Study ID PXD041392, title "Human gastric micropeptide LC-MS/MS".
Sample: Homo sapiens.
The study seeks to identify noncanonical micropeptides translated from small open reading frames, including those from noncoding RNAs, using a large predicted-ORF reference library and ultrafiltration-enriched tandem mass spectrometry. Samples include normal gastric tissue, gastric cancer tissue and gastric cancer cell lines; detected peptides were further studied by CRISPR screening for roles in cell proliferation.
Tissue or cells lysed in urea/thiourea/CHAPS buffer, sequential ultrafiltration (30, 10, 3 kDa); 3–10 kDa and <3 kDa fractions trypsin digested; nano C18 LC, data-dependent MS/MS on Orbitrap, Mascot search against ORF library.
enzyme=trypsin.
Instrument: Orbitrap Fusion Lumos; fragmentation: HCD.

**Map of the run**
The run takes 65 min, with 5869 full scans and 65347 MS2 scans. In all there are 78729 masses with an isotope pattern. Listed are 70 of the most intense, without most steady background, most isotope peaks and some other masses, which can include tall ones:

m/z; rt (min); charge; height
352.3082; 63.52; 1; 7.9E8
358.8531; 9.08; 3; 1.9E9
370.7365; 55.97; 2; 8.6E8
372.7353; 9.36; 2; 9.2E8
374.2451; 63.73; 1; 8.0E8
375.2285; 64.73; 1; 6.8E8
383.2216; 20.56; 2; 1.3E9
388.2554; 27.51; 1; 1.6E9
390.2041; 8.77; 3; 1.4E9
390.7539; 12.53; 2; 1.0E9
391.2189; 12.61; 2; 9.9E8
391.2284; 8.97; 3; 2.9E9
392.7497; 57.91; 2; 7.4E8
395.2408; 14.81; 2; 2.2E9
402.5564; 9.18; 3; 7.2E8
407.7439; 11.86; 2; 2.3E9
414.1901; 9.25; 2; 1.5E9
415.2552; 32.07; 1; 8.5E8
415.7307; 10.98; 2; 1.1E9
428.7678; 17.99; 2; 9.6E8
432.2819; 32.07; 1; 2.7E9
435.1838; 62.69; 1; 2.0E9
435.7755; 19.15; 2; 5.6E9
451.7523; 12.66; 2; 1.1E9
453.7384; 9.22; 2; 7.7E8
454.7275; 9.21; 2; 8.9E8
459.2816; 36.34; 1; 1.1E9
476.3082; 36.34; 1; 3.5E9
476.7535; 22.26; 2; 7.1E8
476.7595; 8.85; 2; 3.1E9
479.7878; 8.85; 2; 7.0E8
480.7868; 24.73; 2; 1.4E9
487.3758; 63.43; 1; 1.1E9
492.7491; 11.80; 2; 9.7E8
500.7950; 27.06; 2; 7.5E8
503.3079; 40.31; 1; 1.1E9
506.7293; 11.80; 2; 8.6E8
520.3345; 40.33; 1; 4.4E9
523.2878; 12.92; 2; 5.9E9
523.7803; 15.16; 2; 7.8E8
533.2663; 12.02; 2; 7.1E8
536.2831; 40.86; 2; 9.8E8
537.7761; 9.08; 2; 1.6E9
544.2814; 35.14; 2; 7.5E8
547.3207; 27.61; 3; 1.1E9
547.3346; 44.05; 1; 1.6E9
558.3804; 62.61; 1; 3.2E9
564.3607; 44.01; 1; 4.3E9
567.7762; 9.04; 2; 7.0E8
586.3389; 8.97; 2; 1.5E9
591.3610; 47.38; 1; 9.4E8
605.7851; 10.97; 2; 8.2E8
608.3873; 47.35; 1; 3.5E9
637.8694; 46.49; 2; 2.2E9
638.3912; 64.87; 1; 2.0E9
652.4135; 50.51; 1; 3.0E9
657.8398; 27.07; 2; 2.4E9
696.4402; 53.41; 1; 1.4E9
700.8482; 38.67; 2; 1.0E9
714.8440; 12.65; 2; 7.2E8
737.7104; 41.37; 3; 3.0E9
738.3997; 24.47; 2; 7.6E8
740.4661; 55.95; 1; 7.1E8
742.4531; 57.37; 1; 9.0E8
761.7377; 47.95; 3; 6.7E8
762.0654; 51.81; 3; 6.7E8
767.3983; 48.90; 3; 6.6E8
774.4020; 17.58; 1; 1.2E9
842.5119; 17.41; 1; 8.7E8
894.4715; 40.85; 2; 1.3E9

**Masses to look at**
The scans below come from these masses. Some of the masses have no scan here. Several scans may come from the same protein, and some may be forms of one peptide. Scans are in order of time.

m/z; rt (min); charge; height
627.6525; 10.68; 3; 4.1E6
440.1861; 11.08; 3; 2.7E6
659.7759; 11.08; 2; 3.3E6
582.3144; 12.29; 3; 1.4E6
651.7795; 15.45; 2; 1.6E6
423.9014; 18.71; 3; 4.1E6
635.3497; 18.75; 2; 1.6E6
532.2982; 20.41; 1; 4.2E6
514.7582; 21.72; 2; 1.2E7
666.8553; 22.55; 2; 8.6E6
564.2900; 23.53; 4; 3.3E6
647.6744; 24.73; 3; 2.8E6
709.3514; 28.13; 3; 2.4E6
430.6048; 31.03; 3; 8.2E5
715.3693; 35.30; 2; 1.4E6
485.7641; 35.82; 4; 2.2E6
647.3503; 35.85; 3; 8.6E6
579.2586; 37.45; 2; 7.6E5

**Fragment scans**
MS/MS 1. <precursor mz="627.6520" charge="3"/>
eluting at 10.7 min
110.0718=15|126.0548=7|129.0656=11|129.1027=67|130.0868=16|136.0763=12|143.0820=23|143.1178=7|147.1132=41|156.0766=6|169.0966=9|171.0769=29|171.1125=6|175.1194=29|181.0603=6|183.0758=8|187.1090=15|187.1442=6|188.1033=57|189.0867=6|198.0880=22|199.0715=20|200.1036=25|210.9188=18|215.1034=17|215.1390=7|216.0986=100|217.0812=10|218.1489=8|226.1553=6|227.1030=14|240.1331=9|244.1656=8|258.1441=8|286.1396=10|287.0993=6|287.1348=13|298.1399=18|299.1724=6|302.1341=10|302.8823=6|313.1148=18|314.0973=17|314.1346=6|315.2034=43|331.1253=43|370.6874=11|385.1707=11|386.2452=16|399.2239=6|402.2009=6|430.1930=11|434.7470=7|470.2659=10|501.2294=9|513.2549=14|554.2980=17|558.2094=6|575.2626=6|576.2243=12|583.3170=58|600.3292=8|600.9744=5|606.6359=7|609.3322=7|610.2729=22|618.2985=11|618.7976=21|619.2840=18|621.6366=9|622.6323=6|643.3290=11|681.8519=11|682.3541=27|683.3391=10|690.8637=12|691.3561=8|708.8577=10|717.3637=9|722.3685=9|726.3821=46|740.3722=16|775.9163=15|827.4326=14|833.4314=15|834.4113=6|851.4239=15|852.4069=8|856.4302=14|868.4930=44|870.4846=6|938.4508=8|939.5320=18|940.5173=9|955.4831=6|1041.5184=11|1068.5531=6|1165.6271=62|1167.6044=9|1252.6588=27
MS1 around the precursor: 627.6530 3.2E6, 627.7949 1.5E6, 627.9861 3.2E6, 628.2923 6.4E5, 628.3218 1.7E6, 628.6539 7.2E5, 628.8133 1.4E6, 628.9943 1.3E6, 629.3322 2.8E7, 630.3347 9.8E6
Putative IDs:
  NTDVAQSPEAPKQEAPAK: confident
From: Ribosome-binding protein 1 (RRBP1, Q9P2E9)
Fragment ions: y1-H2O at 129.1027 | y1-NH3 at 130.0868 | int(VA-CO) at 143.1178 | y1 at 147.1132 | int(AP) at 169.0966 | int(VA) at 171.1125 | int(DV-CO) at 187.1090 | a2 at 188.1033 | int(TD-CO) at 189.0867 | b2-H2O at 198.0880 | b2-NH3 at 199.0715 | int(AQ) at 200.1036 | int(DV) at 215.1034 | b2 at 216.0986 | int(TD) at 217.0812 | y2 at 218.1489 | int(PK) at 226.1553 | int(PE) at 227.1030 | int(APA) at 240.1331 | y5^2 at 258.1441 | int(DVA) at 286.1396 | int(AQS) at 287.1348 | int(PEA) at 298.1399 | int(VAQ) at 299.1724 | b3-H2O at 313.1148 | b3-NH3 at 314.0973 | int(SPE) at 314.1346 | y3 at 315.2034 | b3 at 331.1253 | int(SPEA) at 385.1707 | y4 at 386.2452 | a4 at 402.2009 | b4 at 430.1930 | y8^2 at 434.7470 | y9^2 at 470.2659 | b5 at 501.2294 | int(PKQEA) at 554.2980 | y11^2 at 583.3170 | precursor-H2O^3 at 621.6366 | y6 at 643.3290 | y13-H2O^2 at 681.8519 | y13-NH3^2 at 682.3541 | y13^2 at 690.8637 | y14-H2O^2 at 717.3637 | y14^2 at 726.3821 | y15^2 at 775.9163 | y16^2 at 833.4314 | y8 at 868.4930 | y9 at 939.5320 | y10 at 1068.5531 | y11 at 1165.6271 | y12 at 1252.6588

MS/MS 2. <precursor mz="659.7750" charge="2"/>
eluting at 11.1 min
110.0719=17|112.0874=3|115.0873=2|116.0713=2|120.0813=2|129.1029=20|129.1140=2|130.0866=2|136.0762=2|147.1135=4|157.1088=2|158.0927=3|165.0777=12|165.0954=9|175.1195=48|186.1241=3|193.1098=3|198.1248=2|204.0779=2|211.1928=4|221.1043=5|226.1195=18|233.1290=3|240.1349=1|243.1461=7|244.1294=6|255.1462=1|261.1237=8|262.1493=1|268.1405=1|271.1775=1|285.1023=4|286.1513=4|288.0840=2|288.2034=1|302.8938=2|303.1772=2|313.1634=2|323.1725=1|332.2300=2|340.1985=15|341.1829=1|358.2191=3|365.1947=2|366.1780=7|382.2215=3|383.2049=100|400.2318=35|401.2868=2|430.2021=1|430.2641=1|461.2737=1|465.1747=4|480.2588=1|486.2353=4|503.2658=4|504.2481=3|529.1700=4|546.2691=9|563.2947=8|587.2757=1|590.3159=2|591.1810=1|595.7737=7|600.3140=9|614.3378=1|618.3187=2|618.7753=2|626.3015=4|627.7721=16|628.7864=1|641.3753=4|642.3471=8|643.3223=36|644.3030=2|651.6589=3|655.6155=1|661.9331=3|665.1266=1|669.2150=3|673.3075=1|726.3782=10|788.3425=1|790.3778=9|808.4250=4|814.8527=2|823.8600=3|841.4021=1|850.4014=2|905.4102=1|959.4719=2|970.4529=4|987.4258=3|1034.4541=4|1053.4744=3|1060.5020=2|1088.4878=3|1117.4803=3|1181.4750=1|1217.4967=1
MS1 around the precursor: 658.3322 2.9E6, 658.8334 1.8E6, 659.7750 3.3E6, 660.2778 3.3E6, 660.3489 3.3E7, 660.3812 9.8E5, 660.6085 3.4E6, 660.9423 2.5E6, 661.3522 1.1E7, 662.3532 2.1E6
Putative IDs:
  HM[Oxidation]EDPLEM[Oxidation]ER: confident
From: Cytoglobin (CYGB, Q8WWM9)
Fragment ions: Imm-H at 110.0719 | Imm-R-NH3 at 112.0874 | Imm-R at 129.1140 | y1-H2O at 157.1088 | y1-NH3 at 158.0927 | y1 at 175.1195 | b2-CH4SO at 221.1043 | b2 at 285.1023 | y2-H2O at 286.1513 | b4-CH4SO at 465.1747 | b4 at 529.1700 | precursor-CH4SO^2 at 627.7721 | y6-CH4SO at 726.3782 | y6 at 790.3778 | y7-CH4SO at 841.4021 | y7 at 905.4102 | y8-CH4SO at 970.4529 | y8 at 1034.4541 | y9-CH4SO at 1117.4803 | y9 at 1181.4750

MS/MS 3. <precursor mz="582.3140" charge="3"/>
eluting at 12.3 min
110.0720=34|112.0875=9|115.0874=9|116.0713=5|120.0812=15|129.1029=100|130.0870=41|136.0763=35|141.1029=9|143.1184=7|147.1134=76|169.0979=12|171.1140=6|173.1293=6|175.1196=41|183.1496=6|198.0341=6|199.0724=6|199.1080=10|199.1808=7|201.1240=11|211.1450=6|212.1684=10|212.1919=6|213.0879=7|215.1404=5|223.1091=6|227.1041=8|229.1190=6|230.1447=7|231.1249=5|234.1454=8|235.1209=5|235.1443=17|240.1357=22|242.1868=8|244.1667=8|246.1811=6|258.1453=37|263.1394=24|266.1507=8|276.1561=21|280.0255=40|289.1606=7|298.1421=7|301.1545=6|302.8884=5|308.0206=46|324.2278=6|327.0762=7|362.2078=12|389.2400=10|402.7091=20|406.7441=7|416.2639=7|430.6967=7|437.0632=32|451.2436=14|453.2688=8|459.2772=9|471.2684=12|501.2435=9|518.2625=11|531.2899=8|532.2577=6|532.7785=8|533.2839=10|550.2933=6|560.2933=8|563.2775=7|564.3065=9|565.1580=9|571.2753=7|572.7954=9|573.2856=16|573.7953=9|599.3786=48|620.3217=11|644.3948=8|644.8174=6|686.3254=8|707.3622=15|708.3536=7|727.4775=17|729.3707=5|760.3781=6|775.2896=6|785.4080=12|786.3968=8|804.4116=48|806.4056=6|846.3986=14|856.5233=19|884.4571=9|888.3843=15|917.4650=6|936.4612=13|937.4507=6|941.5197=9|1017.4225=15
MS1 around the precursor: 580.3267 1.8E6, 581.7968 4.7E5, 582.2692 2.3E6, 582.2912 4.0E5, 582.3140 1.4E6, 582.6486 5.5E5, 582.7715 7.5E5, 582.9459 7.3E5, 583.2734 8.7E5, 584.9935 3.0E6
Putative IDs:
  LKHPPAPAEPSSDLASK: confident
From: Ribosome-binding protein 1 (RRBP1, Q9P2E9)
Fragment ions: Imm-H at 110.0720 | y1-H2O at 129.1029 | y1-NH3 at 130.0870 | y1 at 147.1134 | y4-NH3^2 at 201.1240 | y2 at 234.1454 | int(APA) at 240.1357 | b2 at 242.1868 | y5-H2O^2 at 258.1453 | int(PPA) at 266.1507 | int(PAE) at 298.1421 | y8^2 at 402.7091 | b8^2 at 406.7441 | b4-NH3 at 459.2772 | b9^2 at 471.2684 | int(PSSDLA) at 571.2753 | y6 at 620.3217 | b6 at 644.3948 | y7 at 707.3622 | y8-H2O at 786.3968 | y8 at 804.4116 | b9 at 941.5197

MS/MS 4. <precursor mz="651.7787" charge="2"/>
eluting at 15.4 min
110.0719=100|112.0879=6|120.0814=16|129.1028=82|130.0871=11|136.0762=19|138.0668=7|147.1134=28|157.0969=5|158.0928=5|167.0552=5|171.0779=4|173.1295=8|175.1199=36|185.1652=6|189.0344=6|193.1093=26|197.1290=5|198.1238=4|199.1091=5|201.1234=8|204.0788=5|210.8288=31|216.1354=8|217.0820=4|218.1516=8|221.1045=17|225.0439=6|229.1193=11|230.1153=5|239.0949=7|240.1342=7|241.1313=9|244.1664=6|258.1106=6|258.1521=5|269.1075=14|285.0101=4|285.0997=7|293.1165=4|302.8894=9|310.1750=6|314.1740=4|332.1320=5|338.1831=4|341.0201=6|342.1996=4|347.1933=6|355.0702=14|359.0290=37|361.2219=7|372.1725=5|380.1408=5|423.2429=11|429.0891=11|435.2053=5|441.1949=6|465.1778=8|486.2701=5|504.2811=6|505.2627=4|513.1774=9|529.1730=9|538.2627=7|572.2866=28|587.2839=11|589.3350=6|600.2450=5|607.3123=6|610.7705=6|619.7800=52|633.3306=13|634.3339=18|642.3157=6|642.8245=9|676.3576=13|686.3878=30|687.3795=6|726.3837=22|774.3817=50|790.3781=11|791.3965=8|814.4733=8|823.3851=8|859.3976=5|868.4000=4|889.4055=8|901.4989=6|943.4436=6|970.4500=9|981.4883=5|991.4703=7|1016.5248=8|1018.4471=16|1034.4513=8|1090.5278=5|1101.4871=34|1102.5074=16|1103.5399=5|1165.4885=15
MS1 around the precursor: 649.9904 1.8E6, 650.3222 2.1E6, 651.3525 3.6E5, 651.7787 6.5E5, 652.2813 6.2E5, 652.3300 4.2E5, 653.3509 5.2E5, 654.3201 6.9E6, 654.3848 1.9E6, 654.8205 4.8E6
Compared with scan 2, the neutral mass is about 15.99 Da lighter. Shared peaks include that scan's b2, b4 and y1. Moved by the same mass: that scan's y6 to 774.3817, y7 to 889.4055, y8 to 1018.4471, y9 to 1165.4885.
Putative IDs:
  HM[Oxidation]EDPLEMER: confident
From: Cytoglobin (CYGB, Q8WWM9)
Fragment ions: Imm-H at 110.0719 | Imm-R-NH3 at 112.0879 | y1-NH3 at 158.0928 | y1 at 175.1199 | b2-CH4SO at 221.1045 | b2 at 285.0997 | y3 at 435.2053 | b4 at 529.1730 | precursor-CH4SO^2 at 619.7800 | y6 at 774.3817 | y7 at 889.4055 | y8 at 1018.4471 | y9-CH4SO at 1101.4871 | y9 at 1165.4885

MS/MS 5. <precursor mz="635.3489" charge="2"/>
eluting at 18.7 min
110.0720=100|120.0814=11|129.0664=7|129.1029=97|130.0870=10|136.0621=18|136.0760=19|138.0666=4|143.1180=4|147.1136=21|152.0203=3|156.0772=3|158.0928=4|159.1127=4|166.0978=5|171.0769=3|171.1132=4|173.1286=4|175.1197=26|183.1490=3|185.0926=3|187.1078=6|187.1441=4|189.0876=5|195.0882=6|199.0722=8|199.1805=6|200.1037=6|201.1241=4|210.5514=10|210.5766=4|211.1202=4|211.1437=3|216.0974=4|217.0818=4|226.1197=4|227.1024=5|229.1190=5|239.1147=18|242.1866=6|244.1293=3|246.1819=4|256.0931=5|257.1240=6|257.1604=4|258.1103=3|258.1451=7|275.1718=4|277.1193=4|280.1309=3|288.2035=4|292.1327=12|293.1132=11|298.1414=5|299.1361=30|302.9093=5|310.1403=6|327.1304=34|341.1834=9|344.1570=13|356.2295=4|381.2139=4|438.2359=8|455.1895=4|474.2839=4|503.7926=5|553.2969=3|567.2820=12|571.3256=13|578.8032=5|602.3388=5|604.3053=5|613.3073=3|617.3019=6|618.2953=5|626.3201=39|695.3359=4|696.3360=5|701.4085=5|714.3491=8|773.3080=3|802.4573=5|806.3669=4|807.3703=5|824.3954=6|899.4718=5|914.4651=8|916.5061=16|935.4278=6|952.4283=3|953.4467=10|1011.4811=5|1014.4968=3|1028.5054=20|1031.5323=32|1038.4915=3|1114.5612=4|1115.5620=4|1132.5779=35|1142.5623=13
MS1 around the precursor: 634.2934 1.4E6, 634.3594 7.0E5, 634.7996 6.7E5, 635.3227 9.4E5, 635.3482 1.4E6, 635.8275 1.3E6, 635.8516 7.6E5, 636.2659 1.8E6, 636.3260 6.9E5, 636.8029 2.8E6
Putative IDs:
  LKNSLFEYQK: confident
From: Fibrinogen alpha chain (FGA, P02671)
Fragment ions: Imm-F at 120.0814 | y1-H2O at 129.1029 | y1-NH3 at 130.0870 | Imm-Y at 136.0760 | y1 at 147.1136 | b2 at 242.1866 | y2-H2O at 257.1604 | y2-NH3 at 258.1451 | y2 at 275.1718 | b3 at 356.2295 | y3 at 438.2359 | y4 at 567.2820 | y9^2 at 578.8032 | y5-H2O at 696.3360 | y5 at 714.3491 | y7 at 914.4651 | y8-NH3 at 1011.4811 | y8 at 1028.5054
Another precursor seems to contribute: HTDNTVQWLR (2+), giving y1 at 175.1197 | b2 at 239.1147 | y2 at 288.2035 | y3 at 474.2839 | y4 at 602.3388 | y5 at 701.4085 | y6 at 802.4573 | y7 at 916.5061 | y8 at 1031.5323 | y9 at 1132.5779

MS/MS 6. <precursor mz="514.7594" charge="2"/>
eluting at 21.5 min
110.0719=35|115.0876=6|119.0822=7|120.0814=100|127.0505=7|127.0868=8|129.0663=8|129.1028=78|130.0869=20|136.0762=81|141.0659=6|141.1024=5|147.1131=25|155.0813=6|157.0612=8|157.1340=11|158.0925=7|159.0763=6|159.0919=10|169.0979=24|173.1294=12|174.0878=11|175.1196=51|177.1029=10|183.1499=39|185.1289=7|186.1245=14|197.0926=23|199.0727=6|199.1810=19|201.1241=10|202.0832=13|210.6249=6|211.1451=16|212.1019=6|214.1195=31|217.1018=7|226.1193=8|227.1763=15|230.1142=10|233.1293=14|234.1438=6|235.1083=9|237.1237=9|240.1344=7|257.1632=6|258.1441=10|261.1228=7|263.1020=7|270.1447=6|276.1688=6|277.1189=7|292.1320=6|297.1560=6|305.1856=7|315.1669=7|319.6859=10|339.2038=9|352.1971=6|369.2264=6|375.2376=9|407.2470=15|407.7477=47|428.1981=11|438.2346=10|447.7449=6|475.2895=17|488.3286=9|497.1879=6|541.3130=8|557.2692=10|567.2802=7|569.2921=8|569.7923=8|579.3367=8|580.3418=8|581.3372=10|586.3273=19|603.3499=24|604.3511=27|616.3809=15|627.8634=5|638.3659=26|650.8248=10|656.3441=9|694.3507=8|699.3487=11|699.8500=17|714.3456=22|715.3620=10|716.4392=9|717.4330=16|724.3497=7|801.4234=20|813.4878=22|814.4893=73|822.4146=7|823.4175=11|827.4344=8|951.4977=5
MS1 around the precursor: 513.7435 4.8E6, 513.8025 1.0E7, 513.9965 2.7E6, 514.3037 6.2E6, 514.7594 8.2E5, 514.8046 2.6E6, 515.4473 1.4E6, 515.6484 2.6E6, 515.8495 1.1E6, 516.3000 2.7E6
Relative to scan 5, this peptide measures about 241.18 Da lighter. Shared peaks include that scan's y1, y3, y4 and y5.
Putative IDs:
  NSLFEYQK: fairly confident
From: Fibrinogen alpha chain (FGA, P02671)
Fragment ions: Imm-F at 120.0814 | y1-H2O at 129.1028 | y1-NH3 at 130.0869 | Imm-Y at 136.0762 | y1 at 147.1131 | a2 at 174.0878 | b2 at 202.0832 | y2-H2O at 257.1632 | y2-NH3 at 258.1441 | b3-H2O at 297.1560 | b3 at 315.1669 | y3 at 438.2346 | y4 at 567.2802 | y5 at 714.3456 | y6 at 827.4344

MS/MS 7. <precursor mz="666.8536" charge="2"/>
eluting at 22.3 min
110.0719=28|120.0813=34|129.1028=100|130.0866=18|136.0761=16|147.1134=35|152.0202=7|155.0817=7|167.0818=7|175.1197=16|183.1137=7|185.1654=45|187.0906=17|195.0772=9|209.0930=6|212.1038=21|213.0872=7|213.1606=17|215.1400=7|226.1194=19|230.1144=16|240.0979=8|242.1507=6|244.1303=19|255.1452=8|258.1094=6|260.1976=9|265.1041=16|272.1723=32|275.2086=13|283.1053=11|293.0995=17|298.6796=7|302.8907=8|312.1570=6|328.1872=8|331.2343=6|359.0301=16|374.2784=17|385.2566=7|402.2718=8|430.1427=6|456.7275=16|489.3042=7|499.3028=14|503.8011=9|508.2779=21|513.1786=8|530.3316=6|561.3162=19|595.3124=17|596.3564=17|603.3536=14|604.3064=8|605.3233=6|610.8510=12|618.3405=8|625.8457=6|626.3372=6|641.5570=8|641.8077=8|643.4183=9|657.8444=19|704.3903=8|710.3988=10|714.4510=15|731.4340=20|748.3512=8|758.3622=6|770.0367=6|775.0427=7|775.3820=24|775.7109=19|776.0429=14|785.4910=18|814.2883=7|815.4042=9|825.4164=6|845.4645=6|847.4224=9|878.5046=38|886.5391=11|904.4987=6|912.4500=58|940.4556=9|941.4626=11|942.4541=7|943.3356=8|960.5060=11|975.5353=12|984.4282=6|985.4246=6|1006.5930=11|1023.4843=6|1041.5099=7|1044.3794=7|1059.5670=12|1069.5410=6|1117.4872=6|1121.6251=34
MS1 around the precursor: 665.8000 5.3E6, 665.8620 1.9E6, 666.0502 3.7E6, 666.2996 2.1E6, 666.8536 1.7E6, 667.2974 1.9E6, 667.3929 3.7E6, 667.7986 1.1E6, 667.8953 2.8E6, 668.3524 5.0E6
Putative IDs:
  QGNM[Oxidation]TAALQAALK: fairly confident
From: Actin-related protein 2/3 complex subunit 5 (ARPC5, O15511)
Fragment ions: y1-H2O at 129.1028 | y1-NH3 at 130.0866 | y1 at 147.1134 | y2 at 260.1976 | b3-NH3 at 283.1053 | y3 at 331.2343 | y4 at 402.2718 | b4-NH3 at 430.1427 | y5 at 530.3316 | y6 at 643.4183 | precursor-H2O^2 at 657.8444 | y7 at 714.4510 | y8 at 785.4910 | y9 at 886.5391
Another precursor seems to contribute: LVDKFLEDVKK (2+), giving b2 at 213.1606 | y2 at 275.2086 | b3 at 328.1872 | y3 at 374.2784 | y4 at 489.3042 | b5 at 603.3536 | y6 at 731.4340 | y7 at 878.5046 | b8 at 960.5060 | y8 at 1006.5930 | y9 at 1121.6251

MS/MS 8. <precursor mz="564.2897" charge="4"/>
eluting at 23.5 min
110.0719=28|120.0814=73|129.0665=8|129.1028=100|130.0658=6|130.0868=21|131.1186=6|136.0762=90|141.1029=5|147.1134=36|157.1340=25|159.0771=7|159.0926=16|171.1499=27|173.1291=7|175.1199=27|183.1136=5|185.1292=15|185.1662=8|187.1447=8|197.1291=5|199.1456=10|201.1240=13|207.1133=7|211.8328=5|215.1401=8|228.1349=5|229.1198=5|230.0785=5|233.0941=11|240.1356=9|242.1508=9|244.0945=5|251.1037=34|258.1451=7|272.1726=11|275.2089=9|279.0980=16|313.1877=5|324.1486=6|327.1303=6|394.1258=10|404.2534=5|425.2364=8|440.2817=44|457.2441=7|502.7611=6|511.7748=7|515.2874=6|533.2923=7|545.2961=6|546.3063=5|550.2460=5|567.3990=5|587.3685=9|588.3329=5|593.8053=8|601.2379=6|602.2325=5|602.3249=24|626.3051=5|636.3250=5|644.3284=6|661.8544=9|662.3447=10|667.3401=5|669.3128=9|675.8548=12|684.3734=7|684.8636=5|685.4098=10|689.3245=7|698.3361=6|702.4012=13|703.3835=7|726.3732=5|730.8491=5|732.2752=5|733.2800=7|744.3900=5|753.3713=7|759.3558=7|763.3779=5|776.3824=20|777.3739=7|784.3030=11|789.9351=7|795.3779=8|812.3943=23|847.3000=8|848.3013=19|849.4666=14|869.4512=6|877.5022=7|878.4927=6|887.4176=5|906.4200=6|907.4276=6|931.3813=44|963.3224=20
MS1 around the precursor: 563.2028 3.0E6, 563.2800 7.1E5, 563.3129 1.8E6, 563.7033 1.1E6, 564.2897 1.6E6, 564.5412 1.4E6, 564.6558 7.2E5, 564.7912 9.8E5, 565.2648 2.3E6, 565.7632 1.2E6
Putative IDs:
  KLALQWHPDNFQNEEEKK: confident
From: DnaJ homolog subfamily C member 3 (DNAJC3, Q13217)
Fragment ions: Imm-H at 110.0719 | Imm-F at 120.0814 | y1-H2O at 129.1028 | y1-NH3 at 130.0868 | y1 at 147.1134 | Imm-W at 159.0926 | y4-H2O^2 at 258.1451 | y2 at 275.2089 | int(ALQ) at 313.1877 | int(PDN) at 327.1303 | y3 at 404.2534 | y4-H2O at 515.2874 | y4 at 533.2923 | b9^2 at 545.2961 | b10-NH3^2 at 593.8053 | b10^2 at 602.3249 | y5-H2O at 644.3284 | y5 at 662.3447 | b11-NH3^2 at 667.3401 | b11^2 at 675.8548 | y11^2 at 689.3245 | y6-NH3 at 759.3558 | y6 at 776.3824 | b7 at 877.5022 | y7-NH3 at 887.4176 | y14-NH3^2 at 906.4200

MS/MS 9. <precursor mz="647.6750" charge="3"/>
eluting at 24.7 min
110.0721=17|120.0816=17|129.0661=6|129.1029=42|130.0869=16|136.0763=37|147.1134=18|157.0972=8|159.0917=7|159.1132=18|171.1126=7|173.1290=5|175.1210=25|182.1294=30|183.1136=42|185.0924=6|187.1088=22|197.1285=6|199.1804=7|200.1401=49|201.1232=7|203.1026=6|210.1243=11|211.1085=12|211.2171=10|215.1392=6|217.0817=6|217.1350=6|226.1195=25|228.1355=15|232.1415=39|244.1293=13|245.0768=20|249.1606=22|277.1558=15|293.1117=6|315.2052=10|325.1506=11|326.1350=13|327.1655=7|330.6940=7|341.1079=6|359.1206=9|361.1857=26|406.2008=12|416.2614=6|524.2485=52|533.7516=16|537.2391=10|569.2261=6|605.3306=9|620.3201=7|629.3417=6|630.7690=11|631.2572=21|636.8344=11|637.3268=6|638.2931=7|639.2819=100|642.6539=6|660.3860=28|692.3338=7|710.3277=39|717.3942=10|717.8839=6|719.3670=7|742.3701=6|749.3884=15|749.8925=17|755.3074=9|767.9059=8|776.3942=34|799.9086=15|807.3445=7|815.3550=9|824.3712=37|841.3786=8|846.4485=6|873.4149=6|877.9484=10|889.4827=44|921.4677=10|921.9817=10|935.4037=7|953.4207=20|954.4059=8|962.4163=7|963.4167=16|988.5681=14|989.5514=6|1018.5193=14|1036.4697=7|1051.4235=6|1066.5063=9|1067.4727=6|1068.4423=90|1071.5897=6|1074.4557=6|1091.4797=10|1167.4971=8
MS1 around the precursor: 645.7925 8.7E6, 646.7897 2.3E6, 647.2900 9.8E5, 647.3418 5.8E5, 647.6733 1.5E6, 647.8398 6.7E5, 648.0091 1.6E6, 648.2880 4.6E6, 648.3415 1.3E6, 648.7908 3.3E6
Putative IDs:
  VSGVTPQHM[Oxidation]VGATPFAVAR: confident
From: Interferon-stimulated gene 20 kDa protein (ISG20, Q96AZ6)
Fragment ions: Imm-H at 110.0721 | Imm-F at 120.0816 | a2 at 159.1132 | y1 at 175.1210 | b2 at 187.1088 | b3-H2O at 226.1195 | b3 at 244.1293 | y6^2 at 330.6940 | y4 at 416.2614 | y12^2 at 636.8344 | y6 at 660.3860 | y13-NH3^2 at 692.3338 | y14^2 at 749.3884 | y14^2 iso1 at 749.8925 | y15-CH4SO^2 at 767.9059 | y15^2 at 799.9086 | y17^2 at 877.9484 | y9 at 889.4827 | y18^2 at 921.4677 | y10 at 988.5681 | y11-CH4SO at 1071.5897
Another precursor seems to contribute: QVDENWYEGR (2+), giving b2 at 228.1355 | y2 at 232.1415 | y3 at 361.1857 | y4 at 524.2485 | y5 at 710.3277 | y6 at 824.3712 | y8 at 1068.4423

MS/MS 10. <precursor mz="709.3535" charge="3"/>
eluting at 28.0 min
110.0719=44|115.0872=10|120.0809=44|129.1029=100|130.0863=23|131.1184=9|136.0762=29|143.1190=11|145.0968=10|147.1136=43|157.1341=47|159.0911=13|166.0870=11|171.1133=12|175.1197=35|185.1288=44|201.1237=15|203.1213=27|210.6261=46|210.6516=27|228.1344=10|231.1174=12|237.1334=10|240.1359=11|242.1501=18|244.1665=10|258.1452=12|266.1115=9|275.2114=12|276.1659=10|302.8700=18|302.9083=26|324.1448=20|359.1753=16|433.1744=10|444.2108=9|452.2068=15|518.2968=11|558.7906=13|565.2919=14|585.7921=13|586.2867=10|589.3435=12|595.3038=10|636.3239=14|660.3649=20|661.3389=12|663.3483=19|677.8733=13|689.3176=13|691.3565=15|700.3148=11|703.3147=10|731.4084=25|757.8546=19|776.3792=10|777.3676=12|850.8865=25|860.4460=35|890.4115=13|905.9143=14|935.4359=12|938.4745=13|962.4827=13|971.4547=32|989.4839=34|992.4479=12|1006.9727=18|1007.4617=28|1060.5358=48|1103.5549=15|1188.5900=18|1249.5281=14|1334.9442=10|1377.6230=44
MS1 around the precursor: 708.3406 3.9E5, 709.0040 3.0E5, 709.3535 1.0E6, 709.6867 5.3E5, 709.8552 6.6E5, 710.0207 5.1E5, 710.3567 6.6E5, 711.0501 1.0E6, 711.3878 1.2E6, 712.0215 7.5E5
Relative to scan 8, this peptide measures about 128.09 Da lighter. The peaks in common include scan 8's y1, y2, y6 and y11^2.
Putative IDs:
  LALQWHPDNFQNEEEKK: confident
From: DnaJ homolog subfamily C member 3 (DNAJC3, Q13217)
Fragment ions: Imm-H at 110.0719 | Imm-F at 120.0809 | y1-H2O at 129.1029 | y1-NH3 at 130.0863 | y1 at 147.1136 | a2 at 157.1341 | Imm-W at 159.0911 | b2 at 185.1288 | y4-H2O^2 at 258.1452 | y2 at 275.2114 | y7-NH3^2 at 444.2108 | int(QWH) at 452.2068 | int(LQWH) at 565.2919 | y11^2 at 689.3176 | b6-H2O at 731.4084 | y12^2 at 757.8546 | y6 at 776.3792 | y13^2 at 850.8865 | y14-H2O^2 at 905.9143 | y15^2 at 971.4547 | y16^2 at 1006.9727 | y11 at 1377.6230

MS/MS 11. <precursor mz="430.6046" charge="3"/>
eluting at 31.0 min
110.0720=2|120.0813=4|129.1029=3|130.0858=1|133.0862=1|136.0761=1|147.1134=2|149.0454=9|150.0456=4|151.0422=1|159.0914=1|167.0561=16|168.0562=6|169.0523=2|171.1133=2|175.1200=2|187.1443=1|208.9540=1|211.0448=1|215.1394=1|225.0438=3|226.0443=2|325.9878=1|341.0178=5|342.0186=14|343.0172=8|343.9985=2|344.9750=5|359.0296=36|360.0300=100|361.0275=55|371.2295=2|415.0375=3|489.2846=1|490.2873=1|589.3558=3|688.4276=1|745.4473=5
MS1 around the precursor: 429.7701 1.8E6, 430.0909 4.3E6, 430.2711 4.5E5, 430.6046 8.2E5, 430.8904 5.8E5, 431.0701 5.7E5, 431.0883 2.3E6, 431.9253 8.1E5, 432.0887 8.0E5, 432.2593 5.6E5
Putative IDs:
  LTGPIQVIHLAK: tentative
From: FYN-binding protein 1 (FYB1, O15117), if the peptide is right
Fragment ions: Imm-H at 110.0720 | y1-H2O at 129.1029 | y1-NH3 at 130.0858 | y1 at 147.1134 | a2 at 187.1443 | b2 at 215.1394

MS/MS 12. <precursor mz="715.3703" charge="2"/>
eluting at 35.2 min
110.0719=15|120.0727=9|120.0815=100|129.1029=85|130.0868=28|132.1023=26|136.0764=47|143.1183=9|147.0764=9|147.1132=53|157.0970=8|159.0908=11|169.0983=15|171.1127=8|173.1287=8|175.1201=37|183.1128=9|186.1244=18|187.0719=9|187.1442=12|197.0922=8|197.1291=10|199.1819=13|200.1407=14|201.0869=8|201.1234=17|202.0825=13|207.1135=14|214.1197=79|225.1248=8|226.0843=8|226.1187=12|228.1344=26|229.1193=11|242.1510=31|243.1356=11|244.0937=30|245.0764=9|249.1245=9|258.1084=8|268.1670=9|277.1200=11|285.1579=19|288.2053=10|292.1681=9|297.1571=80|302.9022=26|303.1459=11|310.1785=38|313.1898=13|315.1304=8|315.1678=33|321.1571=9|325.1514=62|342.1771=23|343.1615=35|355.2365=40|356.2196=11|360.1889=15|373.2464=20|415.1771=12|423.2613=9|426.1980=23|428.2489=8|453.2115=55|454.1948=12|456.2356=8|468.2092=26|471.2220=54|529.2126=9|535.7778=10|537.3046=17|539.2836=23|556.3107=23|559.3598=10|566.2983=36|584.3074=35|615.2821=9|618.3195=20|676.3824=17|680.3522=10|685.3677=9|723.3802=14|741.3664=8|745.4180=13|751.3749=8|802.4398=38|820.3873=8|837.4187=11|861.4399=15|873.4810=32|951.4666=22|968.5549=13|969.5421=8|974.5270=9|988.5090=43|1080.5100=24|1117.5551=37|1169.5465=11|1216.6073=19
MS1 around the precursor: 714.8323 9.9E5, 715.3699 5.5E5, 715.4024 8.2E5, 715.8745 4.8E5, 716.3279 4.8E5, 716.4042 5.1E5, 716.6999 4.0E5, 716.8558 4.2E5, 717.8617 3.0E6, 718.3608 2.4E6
Putative IDs:
  VNVEDAGGETLGRL: confident
From: Hemoglobin subunit gamma-2 (HBG2, P69892) (or a close relative)
Fragment ions: y1 at 132.1023 | a2 at 186.1244 | b2-NH3 at 197.0922 | b2 at 214.1197 | y2 at 288.2053 | b3 at 313.1898 | y5 at 559.3598 | y7 at 745.4180 | y8 at 802.4398 | y9 at 873.4810 | y10 at 988.5090 | y11 at 1117.5551 | y12 at 1216.6073

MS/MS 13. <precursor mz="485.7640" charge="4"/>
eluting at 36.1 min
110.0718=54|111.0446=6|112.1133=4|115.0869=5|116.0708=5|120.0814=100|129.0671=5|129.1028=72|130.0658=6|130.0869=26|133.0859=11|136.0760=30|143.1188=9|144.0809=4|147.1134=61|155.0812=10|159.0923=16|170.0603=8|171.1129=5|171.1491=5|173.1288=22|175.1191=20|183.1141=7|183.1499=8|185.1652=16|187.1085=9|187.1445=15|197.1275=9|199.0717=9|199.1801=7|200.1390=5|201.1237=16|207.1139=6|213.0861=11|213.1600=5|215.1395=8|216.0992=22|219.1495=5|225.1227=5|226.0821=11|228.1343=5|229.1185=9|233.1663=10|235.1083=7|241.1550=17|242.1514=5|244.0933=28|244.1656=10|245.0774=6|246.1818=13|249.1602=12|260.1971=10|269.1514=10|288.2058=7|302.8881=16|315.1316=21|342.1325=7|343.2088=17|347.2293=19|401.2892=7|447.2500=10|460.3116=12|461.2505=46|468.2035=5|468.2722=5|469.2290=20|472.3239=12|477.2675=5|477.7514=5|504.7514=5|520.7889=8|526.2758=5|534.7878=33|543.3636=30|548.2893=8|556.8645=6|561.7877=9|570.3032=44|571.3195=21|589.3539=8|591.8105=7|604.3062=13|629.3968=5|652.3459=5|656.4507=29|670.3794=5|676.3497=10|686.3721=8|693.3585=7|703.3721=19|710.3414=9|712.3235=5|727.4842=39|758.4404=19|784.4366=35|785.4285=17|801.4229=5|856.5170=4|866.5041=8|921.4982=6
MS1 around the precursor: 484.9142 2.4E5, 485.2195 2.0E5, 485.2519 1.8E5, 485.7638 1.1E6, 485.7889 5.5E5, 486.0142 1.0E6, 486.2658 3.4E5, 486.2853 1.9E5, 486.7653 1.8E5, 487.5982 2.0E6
Putative IDs:
  RVSLDVNHFAPDELTVK: confident
From: Heat shock protein beta-1 (HSPB1, P04792)
Fragment ions: Imm-H at 110.0718 | Imm-F at 120.0814 | y1-H2O at 129.1028 | y1-NH3 at 130.0869 | y1 at 147.1134 | y2 at 246.1818 | int(PDE) at 342.1325 | b3 at 343.2088 | y3 at 347.2293 | y4 at 460.3116 | b8^2 at 461.2505 | b9-NH3^2 at 526.2758 | b9^2 at 534.7878 | b10-NH3^2 at 561.7877 | b10^2 at 570.3032 | b5 at 571.3195 | y5 at 589.3539 | b6 at 670.3794 | b12^2 at 676.3497 | y6-H2O at 686.3721 | b7 at 784.4366 | y7 at 801.4229 | b8 at 921.4982

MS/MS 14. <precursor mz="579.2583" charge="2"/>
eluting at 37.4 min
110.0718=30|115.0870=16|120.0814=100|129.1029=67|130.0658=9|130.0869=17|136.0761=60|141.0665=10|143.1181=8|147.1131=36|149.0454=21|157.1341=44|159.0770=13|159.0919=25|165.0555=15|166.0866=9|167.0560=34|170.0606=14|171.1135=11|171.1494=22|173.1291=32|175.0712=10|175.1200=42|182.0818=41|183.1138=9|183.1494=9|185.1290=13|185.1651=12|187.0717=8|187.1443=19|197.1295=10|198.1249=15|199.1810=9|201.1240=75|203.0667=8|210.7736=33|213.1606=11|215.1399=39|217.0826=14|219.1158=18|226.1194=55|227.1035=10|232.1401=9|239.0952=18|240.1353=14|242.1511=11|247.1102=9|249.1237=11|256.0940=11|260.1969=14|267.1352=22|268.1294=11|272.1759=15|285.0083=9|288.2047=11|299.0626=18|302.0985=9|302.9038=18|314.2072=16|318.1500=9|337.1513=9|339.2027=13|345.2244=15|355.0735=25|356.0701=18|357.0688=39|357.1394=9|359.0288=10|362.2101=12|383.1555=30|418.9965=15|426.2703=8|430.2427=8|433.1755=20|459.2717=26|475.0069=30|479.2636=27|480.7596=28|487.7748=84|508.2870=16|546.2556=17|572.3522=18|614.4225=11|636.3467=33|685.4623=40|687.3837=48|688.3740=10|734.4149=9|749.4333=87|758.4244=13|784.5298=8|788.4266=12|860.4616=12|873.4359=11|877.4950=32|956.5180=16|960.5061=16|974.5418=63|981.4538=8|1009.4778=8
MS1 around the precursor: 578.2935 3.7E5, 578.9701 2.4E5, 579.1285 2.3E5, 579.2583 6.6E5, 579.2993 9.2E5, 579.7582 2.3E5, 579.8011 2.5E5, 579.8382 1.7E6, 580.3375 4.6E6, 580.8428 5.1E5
Putative IDs: not identified

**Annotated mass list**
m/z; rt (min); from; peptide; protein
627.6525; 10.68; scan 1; NTDVAQSPEAPKQEAPAK; RRBP1
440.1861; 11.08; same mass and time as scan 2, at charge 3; HM[Oxidation]EDPLEM[Oxidation]ER; CYGB
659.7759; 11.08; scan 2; HM[Oxidation]EDPLEM[Oxidation]ER; CYGB
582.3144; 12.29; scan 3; LKHPPAPAEPSSDLASK; RRBP1
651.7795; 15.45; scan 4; HM[Oxidation]EDPLEMER; CYGB
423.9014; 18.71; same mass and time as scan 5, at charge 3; LKNSLFEYQK; FGA
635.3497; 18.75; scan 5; LKNSLFEYQK; FGA
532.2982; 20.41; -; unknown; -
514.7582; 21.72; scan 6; NSLFEYQK; FGA
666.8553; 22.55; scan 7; QGNM[Oxidation]TAALQAALK; ARPC5
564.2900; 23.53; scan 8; KLALQWHPDNFQNEEEKK; DNAJC3
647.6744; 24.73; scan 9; VSGVTPQHM[Oxidation]VGATPFAVAR; ISG20
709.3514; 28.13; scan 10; LALQWHPDNFQNEEEKK; DNAJC3
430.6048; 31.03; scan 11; LTGPIQVIHLAK (uncertain); FYB1, if the peptide is right
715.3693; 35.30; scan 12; VNVEDAGGETLGRL; HBG2 (or a close relative)
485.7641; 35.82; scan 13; RVSLDVNHFAPDELTVK; HSPB1
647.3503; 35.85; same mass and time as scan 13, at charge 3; RVSLDVNHFAPDELTVK; HSPB1
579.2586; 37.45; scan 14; unknown; -

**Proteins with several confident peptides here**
- Scans 1 and 3: 2 peptides of Ribosome-binding protein 1 (RRBP1, Q9P2E9). These scans cover residues 609-626 and 1097-1113 of its 1410 residues.
- Scans 5 and 6: 2 peptides of Fibrinogen alpha chain (FGA, P02671). These scans cover residues 88-97 of its 866 residues.
- Scans 8 and 10: 2 peptides of DnaJ homolog subfamily C member 3 (DNAJC3, Q13217). These scans cover residues 416-433 of its 504 residues.